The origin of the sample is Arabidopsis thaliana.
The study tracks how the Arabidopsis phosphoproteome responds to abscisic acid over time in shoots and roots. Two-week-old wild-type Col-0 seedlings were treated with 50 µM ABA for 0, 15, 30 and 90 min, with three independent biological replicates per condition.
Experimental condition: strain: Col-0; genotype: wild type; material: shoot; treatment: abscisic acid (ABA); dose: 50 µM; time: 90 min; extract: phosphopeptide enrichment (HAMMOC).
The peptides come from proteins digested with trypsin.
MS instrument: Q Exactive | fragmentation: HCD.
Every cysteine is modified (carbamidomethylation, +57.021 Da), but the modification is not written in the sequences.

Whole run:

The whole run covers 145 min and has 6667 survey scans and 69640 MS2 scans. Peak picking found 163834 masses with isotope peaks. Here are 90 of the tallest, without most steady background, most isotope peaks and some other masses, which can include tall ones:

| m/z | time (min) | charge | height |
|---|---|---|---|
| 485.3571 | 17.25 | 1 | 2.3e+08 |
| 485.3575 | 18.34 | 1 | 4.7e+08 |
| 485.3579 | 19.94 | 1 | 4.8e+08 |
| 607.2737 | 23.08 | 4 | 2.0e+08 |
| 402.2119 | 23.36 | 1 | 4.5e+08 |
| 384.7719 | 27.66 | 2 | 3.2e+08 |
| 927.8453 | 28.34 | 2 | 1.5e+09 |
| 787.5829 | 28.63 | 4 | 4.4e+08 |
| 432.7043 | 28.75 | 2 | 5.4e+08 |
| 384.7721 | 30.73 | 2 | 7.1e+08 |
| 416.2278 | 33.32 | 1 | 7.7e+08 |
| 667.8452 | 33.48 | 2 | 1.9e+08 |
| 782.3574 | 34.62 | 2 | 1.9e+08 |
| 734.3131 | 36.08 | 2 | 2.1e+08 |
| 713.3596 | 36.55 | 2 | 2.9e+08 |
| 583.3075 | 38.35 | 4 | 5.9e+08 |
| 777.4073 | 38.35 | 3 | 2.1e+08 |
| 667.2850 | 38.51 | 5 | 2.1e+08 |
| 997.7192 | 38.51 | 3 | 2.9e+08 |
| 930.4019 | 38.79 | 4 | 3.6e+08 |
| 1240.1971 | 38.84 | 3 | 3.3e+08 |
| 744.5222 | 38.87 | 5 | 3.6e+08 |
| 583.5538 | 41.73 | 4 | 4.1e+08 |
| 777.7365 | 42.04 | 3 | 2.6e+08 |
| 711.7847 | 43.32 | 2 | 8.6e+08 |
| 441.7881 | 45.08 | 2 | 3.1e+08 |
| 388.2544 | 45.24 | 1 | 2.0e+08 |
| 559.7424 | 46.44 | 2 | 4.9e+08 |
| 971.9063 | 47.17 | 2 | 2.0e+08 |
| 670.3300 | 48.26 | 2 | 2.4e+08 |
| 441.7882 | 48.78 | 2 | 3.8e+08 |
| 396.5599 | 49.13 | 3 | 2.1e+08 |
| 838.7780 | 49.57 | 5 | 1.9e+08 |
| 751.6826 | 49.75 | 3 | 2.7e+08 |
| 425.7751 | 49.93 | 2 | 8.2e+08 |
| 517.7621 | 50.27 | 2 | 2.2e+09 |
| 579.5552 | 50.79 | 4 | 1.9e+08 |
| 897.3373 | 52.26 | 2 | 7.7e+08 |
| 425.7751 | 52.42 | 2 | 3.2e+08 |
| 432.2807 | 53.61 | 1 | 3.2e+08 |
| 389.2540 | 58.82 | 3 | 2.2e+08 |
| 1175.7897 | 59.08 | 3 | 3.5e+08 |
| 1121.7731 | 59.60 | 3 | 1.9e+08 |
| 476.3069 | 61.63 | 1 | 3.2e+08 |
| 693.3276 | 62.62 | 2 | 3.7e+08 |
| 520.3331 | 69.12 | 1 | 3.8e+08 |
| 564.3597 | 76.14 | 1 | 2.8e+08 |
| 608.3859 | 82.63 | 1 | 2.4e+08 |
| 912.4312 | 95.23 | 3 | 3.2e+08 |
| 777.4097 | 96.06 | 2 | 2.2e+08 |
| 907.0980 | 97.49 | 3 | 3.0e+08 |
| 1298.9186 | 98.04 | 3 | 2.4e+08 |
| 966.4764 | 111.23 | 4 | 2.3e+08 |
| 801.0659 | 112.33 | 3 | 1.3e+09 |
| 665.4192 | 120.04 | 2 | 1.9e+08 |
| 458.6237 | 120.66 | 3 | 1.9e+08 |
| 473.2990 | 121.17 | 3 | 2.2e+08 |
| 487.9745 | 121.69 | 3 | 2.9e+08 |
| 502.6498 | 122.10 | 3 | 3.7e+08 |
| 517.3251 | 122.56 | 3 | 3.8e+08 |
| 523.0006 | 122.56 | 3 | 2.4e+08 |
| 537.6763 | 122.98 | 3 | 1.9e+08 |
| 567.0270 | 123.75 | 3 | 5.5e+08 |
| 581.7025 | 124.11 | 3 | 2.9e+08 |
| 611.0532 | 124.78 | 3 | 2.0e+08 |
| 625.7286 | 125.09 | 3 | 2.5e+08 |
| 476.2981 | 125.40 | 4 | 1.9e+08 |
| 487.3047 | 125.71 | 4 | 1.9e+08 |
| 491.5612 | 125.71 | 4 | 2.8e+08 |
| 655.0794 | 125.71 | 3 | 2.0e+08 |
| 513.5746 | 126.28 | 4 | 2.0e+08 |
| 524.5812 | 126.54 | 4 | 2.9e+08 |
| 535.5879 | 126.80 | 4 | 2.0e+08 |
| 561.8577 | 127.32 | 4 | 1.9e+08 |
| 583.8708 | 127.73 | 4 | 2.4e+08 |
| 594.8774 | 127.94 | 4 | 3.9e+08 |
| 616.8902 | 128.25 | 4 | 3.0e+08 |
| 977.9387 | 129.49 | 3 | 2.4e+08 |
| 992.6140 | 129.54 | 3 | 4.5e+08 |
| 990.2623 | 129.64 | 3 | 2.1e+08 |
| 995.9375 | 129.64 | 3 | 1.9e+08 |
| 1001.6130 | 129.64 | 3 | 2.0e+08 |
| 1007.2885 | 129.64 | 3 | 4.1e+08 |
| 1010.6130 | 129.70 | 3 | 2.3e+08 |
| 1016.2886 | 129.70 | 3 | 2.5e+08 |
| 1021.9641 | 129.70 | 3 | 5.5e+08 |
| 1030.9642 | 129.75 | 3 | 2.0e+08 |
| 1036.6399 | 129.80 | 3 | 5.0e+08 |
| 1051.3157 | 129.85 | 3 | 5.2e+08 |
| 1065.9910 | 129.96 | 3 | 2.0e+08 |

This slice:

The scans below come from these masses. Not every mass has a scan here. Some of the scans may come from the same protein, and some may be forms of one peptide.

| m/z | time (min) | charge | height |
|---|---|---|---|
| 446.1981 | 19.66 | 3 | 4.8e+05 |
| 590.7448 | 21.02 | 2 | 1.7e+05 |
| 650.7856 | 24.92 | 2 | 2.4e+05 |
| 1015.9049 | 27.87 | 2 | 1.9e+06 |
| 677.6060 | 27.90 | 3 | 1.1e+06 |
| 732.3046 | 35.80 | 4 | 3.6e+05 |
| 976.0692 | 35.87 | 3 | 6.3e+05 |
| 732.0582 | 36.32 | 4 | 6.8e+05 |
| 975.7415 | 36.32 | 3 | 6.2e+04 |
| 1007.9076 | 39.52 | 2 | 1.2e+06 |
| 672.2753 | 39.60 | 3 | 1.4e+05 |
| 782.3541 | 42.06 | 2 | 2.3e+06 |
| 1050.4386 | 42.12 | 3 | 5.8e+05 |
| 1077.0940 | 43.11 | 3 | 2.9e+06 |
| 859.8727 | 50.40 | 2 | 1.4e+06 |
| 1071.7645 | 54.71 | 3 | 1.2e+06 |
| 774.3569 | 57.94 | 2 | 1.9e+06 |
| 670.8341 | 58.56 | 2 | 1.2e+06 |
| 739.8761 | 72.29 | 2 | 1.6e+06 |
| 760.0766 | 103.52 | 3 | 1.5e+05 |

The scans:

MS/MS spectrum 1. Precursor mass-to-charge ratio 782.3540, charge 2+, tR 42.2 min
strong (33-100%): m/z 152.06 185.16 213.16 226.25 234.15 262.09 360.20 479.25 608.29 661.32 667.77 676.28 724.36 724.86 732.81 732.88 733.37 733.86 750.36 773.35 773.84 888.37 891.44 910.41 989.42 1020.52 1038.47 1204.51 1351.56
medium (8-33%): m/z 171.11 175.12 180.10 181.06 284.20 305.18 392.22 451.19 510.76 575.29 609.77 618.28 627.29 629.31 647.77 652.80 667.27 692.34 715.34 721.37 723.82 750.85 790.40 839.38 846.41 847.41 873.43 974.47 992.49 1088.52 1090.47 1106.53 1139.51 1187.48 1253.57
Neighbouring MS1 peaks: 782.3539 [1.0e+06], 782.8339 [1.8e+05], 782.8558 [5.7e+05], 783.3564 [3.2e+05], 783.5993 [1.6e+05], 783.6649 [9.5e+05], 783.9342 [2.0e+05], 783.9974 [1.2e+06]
Peak annotations:
- 773.84: parent-NH3++
- 608.29: y6
- 1204.51: y11
- 676.28: y12++
- 479.25: y5
- 360.20: b3
- 185.16: a2
- 213.16: b2
- 773.35: parent-H2O++
- 891.44: y9-H3PO4
- 733.37: parent-H3PO4++
- 989.42: y9
- 262.09: int(M[Oxidation]N)
- 888.37: y8
- 750.36: parent-CH4SO++
- 234.15: y2
- 667.77: y12-NH3++
- 1351.56: y12
- 1106.53: y11-H3PO4
- 1090.47: y10
- 575.29: b5
- 392.22: y4
- 790.40: y8-H3PO4
- 992.49: y10-H3PO4
- 1187.48: y11-NH3
- 723.82: y13-H2O++
- 627.29: y12-H3PO4++
- 305.18: y3
- 667.27: y12-H2O++
- 721.37: y7
- 1253.57: y12-H3PO4
Assignment: VLM[Oxidation]NTTS[Phospho]IESSASK
How sure: confident, 98%

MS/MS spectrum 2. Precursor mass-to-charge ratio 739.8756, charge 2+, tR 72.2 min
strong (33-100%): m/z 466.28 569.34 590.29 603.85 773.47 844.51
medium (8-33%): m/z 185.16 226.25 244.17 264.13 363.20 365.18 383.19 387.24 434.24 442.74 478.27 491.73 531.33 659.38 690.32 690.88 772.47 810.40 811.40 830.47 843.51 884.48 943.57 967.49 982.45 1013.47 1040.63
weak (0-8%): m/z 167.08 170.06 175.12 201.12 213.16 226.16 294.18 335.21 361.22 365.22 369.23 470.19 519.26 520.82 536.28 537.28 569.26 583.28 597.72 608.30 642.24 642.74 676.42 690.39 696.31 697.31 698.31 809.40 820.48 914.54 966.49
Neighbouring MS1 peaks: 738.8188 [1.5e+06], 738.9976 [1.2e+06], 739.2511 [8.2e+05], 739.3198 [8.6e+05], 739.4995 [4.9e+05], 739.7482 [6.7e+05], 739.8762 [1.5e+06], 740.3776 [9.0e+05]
Peak annotations:
- 773.47: y7
- 603.85: y12-H3PO4++
- 569.34: y11++
- 466.28: y4
- 844.51: y8
- 659.38: y6-NH3
- 1040.63: y10
- 943.57: y9
- 387.24: y7++
- 1013.47: b10
- 690.88: parent-H3PO4++
- 608.30: b7-H3PO4
- 175.12: y1
- 369.23: y3
- 676.42: y6
- 294.18: int(PPV)
- 520.82: y10++
- 365.22: int(PPVA)
Assignment: SSS[Phospho]PPVAPPLPPPR
How sure: probable, 90%

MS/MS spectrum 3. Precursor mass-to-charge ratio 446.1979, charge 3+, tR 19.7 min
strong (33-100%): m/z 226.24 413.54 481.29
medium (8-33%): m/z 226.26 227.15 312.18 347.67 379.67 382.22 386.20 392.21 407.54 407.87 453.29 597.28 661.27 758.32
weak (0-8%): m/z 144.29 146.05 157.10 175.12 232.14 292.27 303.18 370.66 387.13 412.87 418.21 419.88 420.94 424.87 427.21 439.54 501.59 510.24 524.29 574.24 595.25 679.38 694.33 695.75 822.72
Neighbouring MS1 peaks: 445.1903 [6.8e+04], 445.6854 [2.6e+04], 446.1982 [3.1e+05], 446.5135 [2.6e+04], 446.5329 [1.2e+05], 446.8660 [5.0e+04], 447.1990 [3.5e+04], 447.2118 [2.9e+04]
Peak annotations:
- 413.54: parent-H3PO4+++
- 481.29: b5-H3PO4
- 379.67: y6++
- 312.18: y2
- 661.27: y5
- 382.22: b4-H3PO4
- 347.67: y6-CH4SO++
- 597.28: y5-CH4SO
- 758.32: y6
- 175.12: y1
- 424.87: parent-CH4SO+++
- 694.33: y6-CH4SO
- 370.66: y6-H2O++
- 427.21: y3
- 157.10: int(VG)
- 574.24: y4
Assignment: RVGS[Phospho]VPSM[Oxidation]DHR
How sure: probable, 90%

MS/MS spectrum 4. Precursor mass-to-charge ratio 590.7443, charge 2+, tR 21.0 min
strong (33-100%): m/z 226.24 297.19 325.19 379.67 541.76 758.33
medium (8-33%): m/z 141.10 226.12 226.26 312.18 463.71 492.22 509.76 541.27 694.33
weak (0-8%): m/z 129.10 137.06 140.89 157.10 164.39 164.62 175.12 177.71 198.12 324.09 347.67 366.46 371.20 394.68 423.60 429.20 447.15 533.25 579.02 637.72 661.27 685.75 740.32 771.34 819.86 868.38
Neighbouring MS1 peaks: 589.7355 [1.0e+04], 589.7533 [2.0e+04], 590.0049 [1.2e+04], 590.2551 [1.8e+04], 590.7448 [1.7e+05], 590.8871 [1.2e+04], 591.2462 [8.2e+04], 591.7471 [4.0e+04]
Compared with scan 3, the neutral mass is about 156.10 Da lighter. Shared peaks include scan 3's y1, y2, y5, y6 and y6++.
Peak annotations:
- 758.33: y6
- 541.76: parent-H3PO4++
- 325.19: b4-H3PO4
- 379.67: y6++
- 226.12: b3-H3PO4
- 463.71: y8-H3PO4++
- 694.33: y6-CH4SO
- 312.18: y2
- 492.22: y9-H3PO4++
- 324.09: b3
- 175.12: y1
- 771.34: b8-H3PO4
- 447.15: int(PSM[Oxidation]D)
- 347.67: y6-CH4SO++
- 661.27: y5
- 429.20: y7++
- 740.32: y6-H2O
- 157.10: b2
- 129.10: a2
Assignment: VGS[Phospho]VPSM[Oxidation]DHR
How sure: confident, 99%

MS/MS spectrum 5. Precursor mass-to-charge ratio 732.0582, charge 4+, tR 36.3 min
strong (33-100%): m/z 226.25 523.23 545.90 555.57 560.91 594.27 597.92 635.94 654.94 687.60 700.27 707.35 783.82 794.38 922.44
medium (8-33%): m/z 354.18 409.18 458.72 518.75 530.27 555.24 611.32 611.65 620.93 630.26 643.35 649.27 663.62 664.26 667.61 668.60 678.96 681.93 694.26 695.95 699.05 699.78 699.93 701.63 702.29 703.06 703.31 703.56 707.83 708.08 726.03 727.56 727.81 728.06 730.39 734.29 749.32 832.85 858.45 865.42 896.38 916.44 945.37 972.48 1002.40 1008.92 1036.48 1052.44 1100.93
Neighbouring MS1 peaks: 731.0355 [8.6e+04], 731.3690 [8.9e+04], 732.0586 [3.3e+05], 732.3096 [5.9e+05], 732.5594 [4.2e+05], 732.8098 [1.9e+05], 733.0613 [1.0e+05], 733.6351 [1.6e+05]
Peak annotations:
- 594.27: y5
- 794.38: y7
- 783.82: b14-H3PO4++
- 687.60: b18+++
- 523.23: y4
- 707.35: y6
- 922.44: y9
- 1036.48: y10
- 699.78: b12++
- 727.81: parent-NH3++++
- 664.26: b11++
- 896.38: b16-H3PO4++
- 730.39: y7-CH4SO
- 945.37: b16++
- 530.27: y5-CH4SO
- 749.32: b13++
- 865.42: y8
- 1100.93: b20-H2O++
- 728.06: parent-NH3++++ M+1
- 727.56: parent-H2O++++
- 858.45: y9-CH4SO
- 354.18: y6++
- 1002.40: b17++
- 668.60: b17+++
- 643.35: y6-CH4SO
- 972.48: y10-CH4SO
- 518.75: y10++
- 409.18: y3
Assignment: STNHDREDQEDAVS[Phospho]PQNGASIANSM[Oxidation]R
How sure: probable, 90%

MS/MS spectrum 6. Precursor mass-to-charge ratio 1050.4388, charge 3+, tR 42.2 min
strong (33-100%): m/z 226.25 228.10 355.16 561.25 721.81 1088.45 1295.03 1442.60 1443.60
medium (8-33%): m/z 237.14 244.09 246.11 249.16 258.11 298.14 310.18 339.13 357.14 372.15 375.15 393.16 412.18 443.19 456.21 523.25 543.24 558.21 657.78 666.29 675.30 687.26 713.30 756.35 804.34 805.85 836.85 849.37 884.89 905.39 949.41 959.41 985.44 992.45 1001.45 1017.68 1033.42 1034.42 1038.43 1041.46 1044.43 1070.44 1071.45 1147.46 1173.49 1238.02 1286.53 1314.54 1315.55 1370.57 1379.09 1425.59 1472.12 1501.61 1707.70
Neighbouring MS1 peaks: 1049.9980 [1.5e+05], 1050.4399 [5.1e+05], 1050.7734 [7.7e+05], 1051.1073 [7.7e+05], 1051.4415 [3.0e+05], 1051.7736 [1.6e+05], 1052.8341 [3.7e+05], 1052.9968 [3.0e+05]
Peak annotations:
- 1088.45: b11
- 561.25: y6
- 1443.60: b28++
- 1442.60: b14
- 721.81: b14++
- 355.16: int(PEQ)
- 1295.03: b25++
- 298.14: int(PAE)
- 1707.70: y17
- 393.16: y4
- 1315.55: b13 M+1
- 1314.54: b13
- 675.30: y7
- 1070.44: b11-H2O
- 1034.42: y10
- 805.85: b16++
- 687.26: b7
- 949.41: b19++
- 713.30: b14-NH3++
- 1379.09: b27++
- 1286.53: b25-NH3++
- 1044.43: parent-H2O+++
- 246.11: y3-H2O
- 1238.02: b24++
- 849.37: b17++
- 558.21: b6
- 456.21: int(PASAE)
- 804.34: y8
- 884.89: b18++
- 443.19: b5
- 905.39: y9
- 375.15: y4-H2O
- 543.24: y6-H2O
- 244.09: b3
- 1472.12: b29++
- 1425.59: b14-NH3
- 1173.49: b23++
- 412.18: int(ENPA)
- 959.41: b10
- 657.78: b13++
- 258.11: int(EQ)
- 523.25: int(PEQPA)
- 372.15: b4
- 1370.57: b27-NH3++
Assignment: GGEQADEGKSEPEQPASAEAM[Oxidation]ETENPAEGST
How sure: confident, 99%

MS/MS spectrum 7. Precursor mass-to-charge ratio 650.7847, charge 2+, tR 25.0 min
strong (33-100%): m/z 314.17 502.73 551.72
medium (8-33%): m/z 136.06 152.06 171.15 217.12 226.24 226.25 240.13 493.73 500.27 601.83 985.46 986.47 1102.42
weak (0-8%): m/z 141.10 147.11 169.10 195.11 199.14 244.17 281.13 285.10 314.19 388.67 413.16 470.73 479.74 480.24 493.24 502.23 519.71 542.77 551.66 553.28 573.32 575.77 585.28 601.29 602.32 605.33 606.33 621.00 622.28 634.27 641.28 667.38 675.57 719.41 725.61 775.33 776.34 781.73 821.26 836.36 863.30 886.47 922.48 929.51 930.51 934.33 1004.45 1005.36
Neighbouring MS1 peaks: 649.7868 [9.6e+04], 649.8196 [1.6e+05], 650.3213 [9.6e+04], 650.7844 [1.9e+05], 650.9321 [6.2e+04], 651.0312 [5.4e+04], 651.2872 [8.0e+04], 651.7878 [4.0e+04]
Peak annotations:
- 551.72: y10++
- 502.73: y10-H3PO4++
- 1102.42: y10
- 171.15: a2
- 240.13: int(PAA)
- 934.33: y8
- 863.30: y7
- 199.14: b2
- 519.71: y10-CH4SO++
- 1004.45: y10-H3PO4
- 836.36: y8-H3PO4
- 1005.36: y9
Assignment: VVPAAAEM[Oxidation]SS[Phospho]SR
How sure: unlikely, 30%
Close rivals: VVPAAAEM[Oxidation]SSS[Phospho]R (unlikely, 30%); VVPAAAEM[Oxidation]S[Phospho]SSR (unlikely, 30%)
The peaks do not settle the modification site.

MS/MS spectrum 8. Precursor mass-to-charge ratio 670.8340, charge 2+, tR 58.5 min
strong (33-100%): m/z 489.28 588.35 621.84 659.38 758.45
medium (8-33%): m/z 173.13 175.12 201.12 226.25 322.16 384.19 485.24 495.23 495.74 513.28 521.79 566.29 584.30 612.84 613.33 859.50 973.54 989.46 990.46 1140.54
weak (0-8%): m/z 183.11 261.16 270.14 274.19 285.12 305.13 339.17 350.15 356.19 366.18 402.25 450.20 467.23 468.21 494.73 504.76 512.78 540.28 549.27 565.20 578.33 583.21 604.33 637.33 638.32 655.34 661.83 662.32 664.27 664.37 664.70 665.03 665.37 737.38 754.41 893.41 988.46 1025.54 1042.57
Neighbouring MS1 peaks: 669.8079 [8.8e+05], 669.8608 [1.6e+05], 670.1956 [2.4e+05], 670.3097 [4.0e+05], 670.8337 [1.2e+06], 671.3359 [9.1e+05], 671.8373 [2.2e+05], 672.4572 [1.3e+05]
Peak annotations:
- 659.38: y6
- 489.28: y4
- 758.45: y7
- 621.84: parent-H3PO4++
- 588.35: y5
- 521.79: y10-H3PO4++
- 173.13: a2
- 859.50: y8
- 485.24: b5-H3PO4
- 201.12: b2
- 584.30: b6-H3PO4
- 175.12: y1
- 384.19: b4-H3PO4
- 1140.54: y10
- 973.54: y9
- 1042.57: y10-H3PO4
- 655.34: b7-H3PO4
- 754.41: b8-H3PO4
- 662.32: parent-NH3++
- 565.20: b5-H2O
- 402.25: y3
- 274.19: y2
- 270.14: b3-H3PO4
- 583.21: b5
- 578.33: y11-H3PO4++
- 183.11: b2-H2O
- 661.83: parent-H2O++
- 664.27: b6-H2O
Assignment: SLS[Phospho]NTVAVSQVR
How sure: confident, 99%

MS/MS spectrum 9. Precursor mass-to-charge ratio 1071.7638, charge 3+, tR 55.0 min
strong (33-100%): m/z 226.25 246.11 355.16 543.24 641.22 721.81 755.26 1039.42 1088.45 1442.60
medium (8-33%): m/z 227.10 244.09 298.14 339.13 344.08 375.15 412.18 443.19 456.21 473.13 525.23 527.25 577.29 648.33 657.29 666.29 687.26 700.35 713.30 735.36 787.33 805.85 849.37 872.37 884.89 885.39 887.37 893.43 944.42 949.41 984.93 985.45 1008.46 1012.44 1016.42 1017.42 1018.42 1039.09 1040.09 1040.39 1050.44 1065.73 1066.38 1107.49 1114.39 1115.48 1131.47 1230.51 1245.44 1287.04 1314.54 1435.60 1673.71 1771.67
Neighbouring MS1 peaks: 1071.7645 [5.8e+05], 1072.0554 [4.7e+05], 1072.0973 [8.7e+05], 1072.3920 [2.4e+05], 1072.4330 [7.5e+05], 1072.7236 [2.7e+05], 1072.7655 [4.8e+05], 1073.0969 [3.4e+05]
Compared with scan 6, this peptide measures about 63.97 Da heavier. Shared peaks include that scan's b11, b13, b14, b14++, b16++, b17++, b18++ and b19++. Moved by the same mass: scan 6's y17 to 1771.67.
Peak annotations:
- 641.22: y6
- 1088.45: b11
- 1442.60: b14
- 246.11: y3-H3PO4
- 543.24: y6-H3PO4
- 355.16: int(PEQ)
- 721.81: b14++
- 755.26: y7
- 1050.44: b21++
- 1771.67: y17
- 1039.09: parent-H3PO4+++
- 344.08: y3
- 984.93: b20++
- 1673.71: y17-H3PO4
- 1287.04: b25++
- 887.37: y9-H3PO4
- 1314.54: b13
- 1114.39: y10
- 244.09: b3
- 687.26: b7
- 885.39: b18++ M+1
- 657.29: y7-H3PO4
- 949.41: b19++
- 443.19: b5
- 849.37: b17++
- 1435.60: b28++
- 872.37: b9
- 412.18: int(ENPA)
- 805.85: b16++
- 473.13: y4
- 527.25: int(PASAEA)
- 227.10: int(EP)
- 1245.44: y11
- 375.15: y4-H3PO4
- 884.89: b18++
- 1018.42: y10-H3PO4 M+2
- 1017.42: y10-H3PO4 M+1
- 456.21: int(PASAE)
- 298.14: int(PAE)
- 1016.42: y10-H3PO4
Assignment: GGEQADEGKSEPEQPASAEAMETENPAEGST[Phospho]
How sure: probable, 90%
Close rivals: GGEQADEGKSEPEQPASAEAMETENPAEGS[Phospho]T (unlikely, 5%)
The peaks do not settle the modification site.

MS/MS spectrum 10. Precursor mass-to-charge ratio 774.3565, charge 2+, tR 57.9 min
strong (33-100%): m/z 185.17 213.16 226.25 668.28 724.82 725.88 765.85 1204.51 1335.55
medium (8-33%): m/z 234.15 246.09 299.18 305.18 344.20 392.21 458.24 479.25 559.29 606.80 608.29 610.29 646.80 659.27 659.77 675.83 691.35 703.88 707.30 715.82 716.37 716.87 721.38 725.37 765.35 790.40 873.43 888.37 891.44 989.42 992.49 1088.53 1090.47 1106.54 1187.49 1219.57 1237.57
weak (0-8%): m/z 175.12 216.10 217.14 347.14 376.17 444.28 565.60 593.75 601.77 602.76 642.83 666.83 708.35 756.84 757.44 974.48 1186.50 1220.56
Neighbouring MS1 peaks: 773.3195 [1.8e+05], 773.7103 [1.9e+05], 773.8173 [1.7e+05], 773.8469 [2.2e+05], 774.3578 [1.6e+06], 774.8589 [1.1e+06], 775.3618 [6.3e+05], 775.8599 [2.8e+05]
Relative to scan 1, this peptide measures about 16.00 Da lighter. The peaks in common include that scan's y4, y5, y6, y7, y8, y9, y10 and y11. Moved by the same mass, divided by the ion's charge: that scan's b3 to 344.20, b5 to 559.29, y12 to 1335.55, y12++ to 668.28.
Peak annotations:
- 213.16: b2
- 185.17: a2
- 765.85: parent-NH3++
- 668.28: y12++
- 1204.51: y11
- 1335.55: y12
- 724.82: y13++
- 608.29: y6
- 479.25: y5
- 1090.47: y10
- 891.44: y9-H3PO4
- 765.35: parent-H2O++
- 1106.54: y11-H3PO4
- 659.77: y12-NH3++
- 989.42: y9
- 1237.57: y12-H3PO4
- 888.37: y8
- 246.09: int(MN)
- 234.15: y2
- 721.38: y7
- 992.49: y10-H3PO4
- 790.40: y8-H3PO4
- 392.21: y4
- 659.27: y12-H2O++
- 344.20: b3
- 305.18: y3
- 725.37: parent-H3PO4++
- 1187.49: y11-NH3
- 715.82: y13-H2O++
- 675.83: y13-H3PO4++
- 458.24: b4
- 559.29: b5
- 602.76: y11++
- 216.10: int(NT)
- 593.75: y11-H2O++
- 347.14: int(MNT)
- 1186.50: y11-H2O
Assignment: VLMNTTS[Phospho]IESSASK
How sure: confident, 99%

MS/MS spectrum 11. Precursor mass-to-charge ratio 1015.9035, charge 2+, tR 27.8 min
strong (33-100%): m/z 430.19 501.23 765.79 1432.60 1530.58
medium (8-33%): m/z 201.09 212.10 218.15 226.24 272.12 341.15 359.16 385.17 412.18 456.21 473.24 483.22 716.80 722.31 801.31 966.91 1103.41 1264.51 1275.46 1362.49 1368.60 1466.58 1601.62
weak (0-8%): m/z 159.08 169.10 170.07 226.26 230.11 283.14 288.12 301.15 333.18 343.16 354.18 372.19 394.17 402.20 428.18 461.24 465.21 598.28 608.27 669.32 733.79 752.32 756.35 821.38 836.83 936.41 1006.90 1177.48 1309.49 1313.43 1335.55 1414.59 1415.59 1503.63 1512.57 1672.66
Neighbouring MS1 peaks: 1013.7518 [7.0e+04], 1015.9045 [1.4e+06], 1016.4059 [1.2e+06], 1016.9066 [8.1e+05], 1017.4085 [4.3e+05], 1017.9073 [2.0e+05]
Peak annotations:
- 1530.58: y14
- 765.79: y14++
- 1432.60: y14-H3PO4
- 501.23: b6
- 430.19: b5
- 412.18: b5-H2O
- 483.22: b6-H2O
- 716.80: y14-H3PO4++
- 801.31: y15++
- 359.16: b4
- 722.31: y6
- 1362.49: y12
- 272.12: int(AEA)
- 341.15: b4-H2O
- 1275.46: y11
- 1601.62: y15
- 1466.58: y14-CH4SO
- 212.10: b3-H2O
- 473.24: a6
- 966.91: parent-H3PO4++
- 218.15: y2
- 201.09: int(AE)
- 1264.51: y12-H3PO4
- 1103.41: y9
- 402.20: a5
- 669.32: b8
- 1512.57: y14-H2O
- 288.12: int(SAE)
- 1006.90: parent-H2O++
- 333.18: y3
- 343.16: int(AEAA)
- 608.27: y5
- 461.24: y4
- 752.32: y15-H3PO4++
- 821.38: y7
- 1177.48: y11-H3PO4
- 1503.63: y15-H3PO4
- 159.08: b2
- 1672.66: y16
- 756.35: b9
- 1309.49: b14
- 836.83: y16++
- 230.11: b3
- 733.79: y14-CH4SO++
- 428.18: int(PASGD)
- 169.10: int(AP)
- 1335.55: y13-H3PO4
- 598.28: b7
- 936.41: y8
Assignment: ASAEAAPASGDS[Phospho]DVNM[Oxidation]QDAK
How sure: confident, 99%

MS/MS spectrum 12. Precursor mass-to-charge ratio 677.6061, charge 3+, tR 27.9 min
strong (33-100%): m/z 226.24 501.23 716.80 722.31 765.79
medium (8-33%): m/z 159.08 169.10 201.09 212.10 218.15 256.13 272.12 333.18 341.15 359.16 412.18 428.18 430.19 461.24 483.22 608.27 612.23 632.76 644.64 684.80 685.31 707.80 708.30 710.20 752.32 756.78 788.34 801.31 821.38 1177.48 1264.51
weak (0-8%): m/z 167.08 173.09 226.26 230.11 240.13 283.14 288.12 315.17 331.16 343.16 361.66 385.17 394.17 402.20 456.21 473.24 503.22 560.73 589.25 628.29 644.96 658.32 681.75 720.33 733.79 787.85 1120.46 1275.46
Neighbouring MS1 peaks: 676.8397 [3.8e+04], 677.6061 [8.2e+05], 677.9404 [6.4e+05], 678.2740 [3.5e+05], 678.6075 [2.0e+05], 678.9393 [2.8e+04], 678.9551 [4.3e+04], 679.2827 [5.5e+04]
The same neutral mass as scan 11, at another charge and at about the same time. The peaks in common include scan 11's y3, y4, y5, y6, y7, y11, y14++ and y15++.
Peak annotations:
- 716.80: y14-H3PO4++
- 765.79: y14++
- 722.31: y6
- 501.23: b6
- 212.10: b3-H2O
- 430.19: b5
- 218.15: y2
- 159.08: b2
- 272.12: int(AEA)
- 201.09: int(AE)
- 359.16: b4
- 412.18: b5-H2O
- 752.32: y15-H3PO4++
- 483.22: b6-H2O
- 169.10: int(AP)
- 341.15: b4-H2O
- 632.76: y12-H3PO4++
- 333.18: y3
- 608.27: y5
- 1264.51: y12-H3PO4
- 821.38: y7
- 801.31: y15++
- 428.18: int(PASGD)
- 461.24: y4
- 756.78: y14-H2O++
- 1177.48: y11-H3PO4
- 788.34: y16-H3PO4++ M+1
- 256.13: int(PAS)
- 288.12: int(SAE)
- 658.32: y6-CH4SO
- 230.11: b3
- 343.16: int(AEAA)
- 361.66: y6++
- 402.20: a5
- 589.25: y11-H3PO4++
- 331.16: a4
- 173.09: int(AE-CO)
- 1120.46: y10-H3PO4
- 787.85: y16-H3PO4++
- 473.24: a6
- 560.73: y10-H3PO4++
- 240.13: int(AAP)
- 315.17: y3-H2O
- 681.75: y12++
- 503.22: y9-H3PO4++
- 1275.46: y11
- 733.79: y14-CH4SO++
Assignment: ASAEAAPASGDS[Phospho]DVNM[Oxidation]QDAK
How sure: confident, 99%

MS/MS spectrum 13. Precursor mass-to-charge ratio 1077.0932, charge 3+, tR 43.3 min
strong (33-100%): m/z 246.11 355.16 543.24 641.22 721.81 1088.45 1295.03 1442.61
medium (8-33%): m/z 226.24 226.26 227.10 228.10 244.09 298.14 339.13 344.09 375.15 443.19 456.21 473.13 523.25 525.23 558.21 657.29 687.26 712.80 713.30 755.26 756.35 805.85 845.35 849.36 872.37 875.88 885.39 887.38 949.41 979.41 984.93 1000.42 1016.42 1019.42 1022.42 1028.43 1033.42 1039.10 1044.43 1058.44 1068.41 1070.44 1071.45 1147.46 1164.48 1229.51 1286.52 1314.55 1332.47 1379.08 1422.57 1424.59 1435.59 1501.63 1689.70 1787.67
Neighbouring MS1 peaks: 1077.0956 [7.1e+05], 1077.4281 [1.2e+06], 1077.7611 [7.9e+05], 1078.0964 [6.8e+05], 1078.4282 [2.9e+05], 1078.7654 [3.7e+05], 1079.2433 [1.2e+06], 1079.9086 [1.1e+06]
Compared with scan 9, this peptide measures about 15.99 Da heavier. Shared peaks include that scan's b16++, b17++, b19++, b20++, y3, y4, y6 and y7. Shifted by that mass, divided by the ion's charge: that scan's b21++ to 1058.44, b25++ to 1295.03, y17 to 1787.67.
Peak annotations:
- 641.22: y6
- 1088.45: b11
- 246.11: y3-H3PO4
- 1442.61: b14
- 543.24: y6-H3PO4
- 721.81: b14++
- 355.16: int(PEQ)
- 1295.03: b25++
- 1787.67: y17
- 755.26: y7
- 1314.55: b13
- 1044.43: parent-H3PO4+++
- 949.41: b19++
- 657.29: y7-H3PO4
- 473.13: y4
- 344.09: y3
- 1689.70: y17-H3PO4
- 298.14: int(PAE)
- 1070.44: b11-H2O
- 443.19: b5
- 687.26: b7
- 227.10: int(EP)
- 1286.52: b25-NH3++
- 375.15: y4-H3PO4
- 849.36: b17++
- 713.30: b14-H2O++ M+1
- 875.88: b18-H2O++
- 805.85: b16++
- 1424.59: b14-H2O
- 523.25: int(PEQPA)
- 1379.08: b27++
- 887.38: y9-H3PO4
- 872.37: b9
- 712.80: b14-H2O++
- 1332.47: y12
- 1016.42: y10-H3PO4
- 456.21: int(PASAE)
- 244.09: b3
- 984.93: b20++
- 558.21: b6
- 1164.48: b23-H2O++
- 1058.44: b21++
Assignment: GGEQADEGKSEPEQPASAEAM[Oxidation]ETENPAEGST[Phospho]
How sure: probable, 85%
Close rivals: GGEQADEGKSEPEQPASAEAM[Oxidation]ETENPAEGS[Phospho]T (unlikely, 10%)
The peaks do not settle the modification site.

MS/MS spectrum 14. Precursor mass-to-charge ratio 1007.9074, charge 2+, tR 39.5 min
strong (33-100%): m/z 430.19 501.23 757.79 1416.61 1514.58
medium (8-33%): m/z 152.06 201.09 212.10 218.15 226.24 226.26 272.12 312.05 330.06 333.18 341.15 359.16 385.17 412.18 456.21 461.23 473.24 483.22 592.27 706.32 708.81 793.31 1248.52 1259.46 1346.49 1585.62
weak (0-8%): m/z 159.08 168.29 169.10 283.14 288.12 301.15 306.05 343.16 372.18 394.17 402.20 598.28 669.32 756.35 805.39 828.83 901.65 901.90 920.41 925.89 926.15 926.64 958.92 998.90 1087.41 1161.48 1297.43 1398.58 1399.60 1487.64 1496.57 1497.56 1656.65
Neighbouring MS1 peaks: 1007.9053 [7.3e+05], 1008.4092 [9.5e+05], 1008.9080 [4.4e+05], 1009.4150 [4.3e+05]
Relative to scan 11, the neutral mass is about 15.99 Da lighter. The peaks in common include scan 11's b5, b6, b7, b8, b9, y2, y3 and y4. Shifted by that mass: scan 11's y5 to 592.27, y6 to 706.32, y7 to 805.39, y8 to 920.41, y9 to 1087.41.
Peak annotations:
- 1514.58: y14
- 1416.61: y14-H3PO4
- 757.79: y14++
- 501.23: b6
- 430.19: b5
- 412.18: b5-H2O
- 483.22: b6-H2O
- 359.16: b4
- 708.81: y14-H3PO4++
- 272.12: int(AEA)
- 1346.49: y12
- 793.31: y15++
- 706.32: y6
- 341.15: b4-H2O
- 212.10: b3-H2O
- 1259.46: y11
- 201.09: int(AE)
- 1585.62: y15
- 473.24: a6
- 1248.52: y12-H3PO4
- 333.18: y3
- 218.15: y2
- 461.23: y4
- 592.27: y5
- 805.39: y7
- 958.92: parent-H3PO4++
- 1497.56: y14-NH3
- 1161.48: y11-H3PO4
- 402.20: a5
- 1496.57: y14-H2O
- 288.12: int(SAE)
- 920.41: y8
- 1087.41: y9
- 343.16: int(AEAA)
- 1487.64: y15-H3PO4
- 169.10: int(AP)
- 1656.65: y16
- 669.32: b8
- 828.83: y16++
- 756.35: b9
- 998.90: parent-H2O++
- 159.08: b2
- 598.28: b7
Assignment: ASAEAAPASGDS[Phospho]DVNMQDAK
How sure: confident, 99%

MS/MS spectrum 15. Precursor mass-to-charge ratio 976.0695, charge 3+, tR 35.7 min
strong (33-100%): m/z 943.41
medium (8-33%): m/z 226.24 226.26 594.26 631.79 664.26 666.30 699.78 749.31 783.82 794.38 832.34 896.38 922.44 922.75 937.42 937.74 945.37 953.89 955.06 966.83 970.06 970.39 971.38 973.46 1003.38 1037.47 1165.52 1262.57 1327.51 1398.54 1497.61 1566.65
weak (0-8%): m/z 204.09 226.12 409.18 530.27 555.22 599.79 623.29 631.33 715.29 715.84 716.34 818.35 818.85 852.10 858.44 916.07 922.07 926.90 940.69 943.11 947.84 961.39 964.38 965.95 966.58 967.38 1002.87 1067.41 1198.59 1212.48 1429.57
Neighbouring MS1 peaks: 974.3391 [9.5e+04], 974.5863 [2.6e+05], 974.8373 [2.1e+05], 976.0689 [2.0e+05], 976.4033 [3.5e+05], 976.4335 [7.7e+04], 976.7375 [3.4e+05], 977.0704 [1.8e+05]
Against scan 5, this peptide measures about 0.98 Da heavier. The peaks in common include scan 5's b11++, b12++, b13++, b16++, y3, y5, y7 and y9. Shifted by that mass, divided by the ion's charge: that scan's b17++ to 1002.87, y10 to 1037.47.
Peak annotations:
- 943.41: parent-H3PO4+++
- 783.82: b14-H3PO4++
- 1037.47: y10
- 922.44: y9
- 699.78: b12++
- 664.26: b11++
- 970.39: parent-NH3+++
- 631.79: y12++
- 1566.65: b14-H3PO4
- 1327.51: b11
- 953.89: b17-H3PO4++
- 749.31: b13++
- 945.37: b16++
- 666.30: y13-H3PO4++
- 1262.57: y12
- 937.42: y18-H3PO4++
- 896.38: b16-H3PO4++
- 594.26: y5
- 970.06: parent-H2O+++
- 794.38: y7
- 973.46: y10-CH4SO
- 1003.38: b17++ M+1
- 1497.61: b13
- 1165.52: y11
- 832.34: b15-H3PO4++
- 1398.54: b12
- 858.44: y9-CH4SO
- 715.29: y13++
- 716.34: y14-H3PO4++ M+1
- 1429.57: y13
- 1002.87: b17++
- 409.18: y3
- 226.12: int(PQ)
- 715.84: y14-H3PO4++
- 555.22: b5
- 623.29: y12-NH3++
- 599.79: y12-CH4SO++
- 1212.48: b10
- 530.27: y5-CH4SO
Assignment: STNHDREDQEDAVS[Phospho]PQN[Deamidated]GASIANSM[Oxidation]R
How sure: probable, 90%

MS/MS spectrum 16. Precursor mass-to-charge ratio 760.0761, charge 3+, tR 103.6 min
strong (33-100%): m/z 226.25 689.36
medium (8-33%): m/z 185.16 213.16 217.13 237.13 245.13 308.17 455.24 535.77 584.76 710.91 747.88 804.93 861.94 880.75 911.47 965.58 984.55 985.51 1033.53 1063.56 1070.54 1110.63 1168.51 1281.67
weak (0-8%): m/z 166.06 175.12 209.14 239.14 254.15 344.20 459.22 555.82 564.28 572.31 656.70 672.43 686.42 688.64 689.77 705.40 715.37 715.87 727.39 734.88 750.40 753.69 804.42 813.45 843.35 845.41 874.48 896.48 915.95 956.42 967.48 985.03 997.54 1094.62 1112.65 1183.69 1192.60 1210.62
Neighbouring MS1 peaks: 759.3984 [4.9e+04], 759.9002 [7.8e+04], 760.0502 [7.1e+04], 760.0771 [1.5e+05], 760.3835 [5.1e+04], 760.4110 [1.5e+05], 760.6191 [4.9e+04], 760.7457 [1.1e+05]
Peak annotations:
- 689.36: y18+++
- 1033.53: y18++
- 185.16: a2
- 911.47: y16++
- 747.88: y13++
- 861.94: y15++
- 213.16: b2
- 984.55: y18-H3PO4++
- 804.93: y14++ M+1
- 1192.60: y10
- 459.22: int(PFVD)
- 1183.69: b11
- 344.20: int(PFV)
- 804.42: y14++
- 1094.62: y10-H3PO4
- 967.48: y8
- 672.43: y6
- 572.31: int(PFVDI)
Assignment: VLPFVDISSKPQQS[Phospho]PTTLLK
How sure: probable, 90%

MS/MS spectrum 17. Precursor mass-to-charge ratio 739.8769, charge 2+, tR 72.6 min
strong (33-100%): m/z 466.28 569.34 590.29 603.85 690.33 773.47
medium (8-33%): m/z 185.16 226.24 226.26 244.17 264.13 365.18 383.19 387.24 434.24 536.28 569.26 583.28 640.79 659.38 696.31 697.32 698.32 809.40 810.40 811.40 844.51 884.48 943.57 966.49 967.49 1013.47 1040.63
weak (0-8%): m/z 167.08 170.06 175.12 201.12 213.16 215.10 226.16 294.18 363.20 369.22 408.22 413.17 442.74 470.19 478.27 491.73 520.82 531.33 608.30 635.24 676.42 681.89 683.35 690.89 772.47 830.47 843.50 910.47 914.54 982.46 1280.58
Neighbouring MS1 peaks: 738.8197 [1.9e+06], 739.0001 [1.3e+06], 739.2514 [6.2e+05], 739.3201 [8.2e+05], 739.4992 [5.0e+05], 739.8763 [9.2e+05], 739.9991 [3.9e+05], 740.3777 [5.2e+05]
The same precursor as scan 2 and at about the same time. The peaks in common include that scan's y6, y7, y7++, y8, y9, y10, y10++ and y11++.
Peak annotations:
- 773.47: y7
- 603.85: y12-H3PO4++
- 569.34: y11++
- 466.28: y4
- 844.51: y8
- 1040.63: y10
- 1013.47: b10
- 943.57: y9
- 659.38: y6-NH3
- 387.24: y7++
- 608.30: b7-H3PO4
- 294.18: int(PPV)
- 175.12: y1
- 369.22: y3
- 520.82: y10++
- 690.89: parent-H3PO4++
- 635.24: b6
- 676.42: y6
Assignment: SSS[Phospho]PPVAPPLPPPR
How sure: probable, 90%

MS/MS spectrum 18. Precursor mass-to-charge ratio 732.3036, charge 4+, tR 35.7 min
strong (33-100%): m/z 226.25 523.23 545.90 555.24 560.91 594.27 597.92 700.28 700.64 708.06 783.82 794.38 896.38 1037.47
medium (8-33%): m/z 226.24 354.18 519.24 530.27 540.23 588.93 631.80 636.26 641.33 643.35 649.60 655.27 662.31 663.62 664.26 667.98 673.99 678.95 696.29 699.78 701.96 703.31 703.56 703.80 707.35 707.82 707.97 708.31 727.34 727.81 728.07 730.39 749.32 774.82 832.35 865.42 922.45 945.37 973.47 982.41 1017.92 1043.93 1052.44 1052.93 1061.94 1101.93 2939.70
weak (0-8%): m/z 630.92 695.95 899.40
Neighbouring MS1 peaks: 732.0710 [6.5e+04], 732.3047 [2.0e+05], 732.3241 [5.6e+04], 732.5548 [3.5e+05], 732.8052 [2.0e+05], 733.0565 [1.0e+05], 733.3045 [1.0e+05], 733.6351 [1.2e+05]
Same neutral mass as scan 15, at another charge and at about the same time. Recurring here: scan 15's b12++, b13++, b16++, y5, y7, y9, y10 and y12++.
Peak annotations:
- 594.27: y5
- 1037.47: y10
- 783.82: b14-H3PO4++
- 794.38: y7
- 523.23: y4
- 700.28: b12++ M+1
- 896.38: b16-H3PO4++
- 707.35: y6
- 699.78: b12++
- 664.26: b11++
- 973.47: y10-CH4SO
- 945.37: b16++
- 530.27: y5-CH4SO
- 865.42: y8
- 749.32: b13++
- 832.35: b15-H3PO4++
- 631.80: y12++
- 643.35: y6-CH4SO
- 730.39: y7-CH4SO
- 519.24: y10++
- 354.18: y6++
- 1017.92: b19-H3PO4++
- 982.41: b18-H3PO4++
- 922.45: y9
- 727.81: parent-H2O++++
- 1043.93: y19++
Assignment: STNHDREDQEDAVS[Phospho]PQN[Deamidated]GASIANSM[Oxidation]R
How sure: probable, 90%

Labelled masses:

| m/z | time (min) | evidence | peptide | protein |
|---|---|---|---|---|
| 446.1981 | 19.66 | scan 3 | RVGS[Phospho]VPSM[Oxidation]DHR | PMIR2 |
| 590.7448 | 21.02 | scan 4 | VGS[Phospho]VPSM[Oxidation]DHR | PMIR2 |
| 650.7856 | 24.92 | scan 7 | VVPAAAEM[Oxidation]SS[Phospho]SR (site uncertain) | Tetratricopeptide SHNi-TPR domain-containing protein (A0A654FW96) |
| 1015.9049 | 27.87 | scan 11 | ASAEAAPASGDS[Phospho]DVNM[Oxidation]QDAK | HSP70-15 |
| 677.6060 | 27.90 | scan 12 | ASAEAAPASGDS[Phospho]DVNM[Oxidation]QDAK | HSP70-15 |
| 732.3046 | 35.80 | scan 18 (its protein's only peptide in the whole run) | STNHDREDQEDAVS[Phospho]PQN[Deamidated]GASIANSM[Oxidation]R | SNL4 (rests on one peptide) |
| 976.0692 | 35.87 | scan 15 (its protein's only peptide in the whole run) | STNHDREDQEDAVS[Phospho]PQN[Deamidated]GASIANSM[Oxidation]R | SNL4 (rests on one peptide) |
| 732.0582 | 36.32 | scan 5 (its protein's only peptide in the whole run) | STNHDREDQEDAVS[Phospho]PQNGASIANSM[Oxidation]R | SNL4 (rests on one peptide) |
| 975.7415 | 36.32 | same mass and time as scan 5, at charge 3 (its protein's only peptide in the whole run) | STNHDREDQEDAVS[Phospho]PQNGASIANSM[Oxidation]R | SNL4 (rests on one peptide) |
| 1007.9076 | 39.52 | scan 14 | ASAEAAPASGDS[Phospho]DVNMQDAK | HSP70-15 |
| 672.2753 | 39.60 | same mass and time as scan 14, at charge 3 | ASAEAAPASGDS[Phospho]DVNMQDAK | HSP70-15 |
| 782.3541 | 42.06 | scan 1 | VLM[Oxidation]NTTS[Phospho]IESSASK | Tetratricopeptide SHNi-TPR domain-containing protein (A0A654FW96) |
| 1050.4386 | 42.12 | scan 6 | GGEQADEGKSEPEQPASAEAM[Oxidation]ETENPAEGST | HSP70-15 |
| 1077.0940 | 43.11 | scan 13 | GGEQADEGKSEPEQPASAEAM[Oxidation]ETENPAEGST[Phospho] (site uncertain) | HSP70-15 |
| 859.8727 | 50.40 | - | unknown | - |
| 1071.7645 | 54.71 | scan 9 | GGEQADEGKSEPEQPASAEAMETENPAEGST[Phospho] (site uncertain) | HSP70-15 |
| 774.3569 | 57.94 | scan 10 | VLMNTTS[Phospho]IESSASK | Tetratricopeptide SHNi-TPR domain-containing protein (A0A654FW96) |
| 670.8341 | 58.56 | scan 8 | SLS[Phospho]NTVAVSQVR | AT4g32020/F10N7_170 (O49389) |
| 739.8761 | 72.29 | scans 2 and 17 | SSS[Phospho]PPVAPPLPPPR | AT4g32020/F10N7_170 (O49389) |
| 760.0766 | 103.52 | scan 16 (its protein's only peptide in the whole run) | VLPFVDISSKPQQS[Phospho]PTTLLK | MAKR5 (rests on one peptide) |

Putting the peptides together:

- Scans 1, 7 and 10: 2 peptides of Tetratricopeptide SHNi-TPR domain-containing protein (At4g37210, A0A654FW96). These scans cover residues 407-418 and 464-477 of its 492 residues.
- Scans 2, 8 and 17: 2 peptides of AT4g32020/F10N7_170 (At4g32020, O49389). These scans cover residues 53-66 and 81-92 of its 181 residues.
- Scans 3 and 4: 2 peptides of Protein PLASTID MOVEMENT IMPAIRED 1-RELATED 2 (PMIR2, Q7Y219). These scans cover residues 246-256 of its 976 residues.
- Scans 6, 9, 11, 12, 13 and 14: 2 peptides of Heat shock 70 kDa protein 15 (HSP70-15, F4HQD4). These scans cover residues 525-544 and 801-831 of its 831 residues.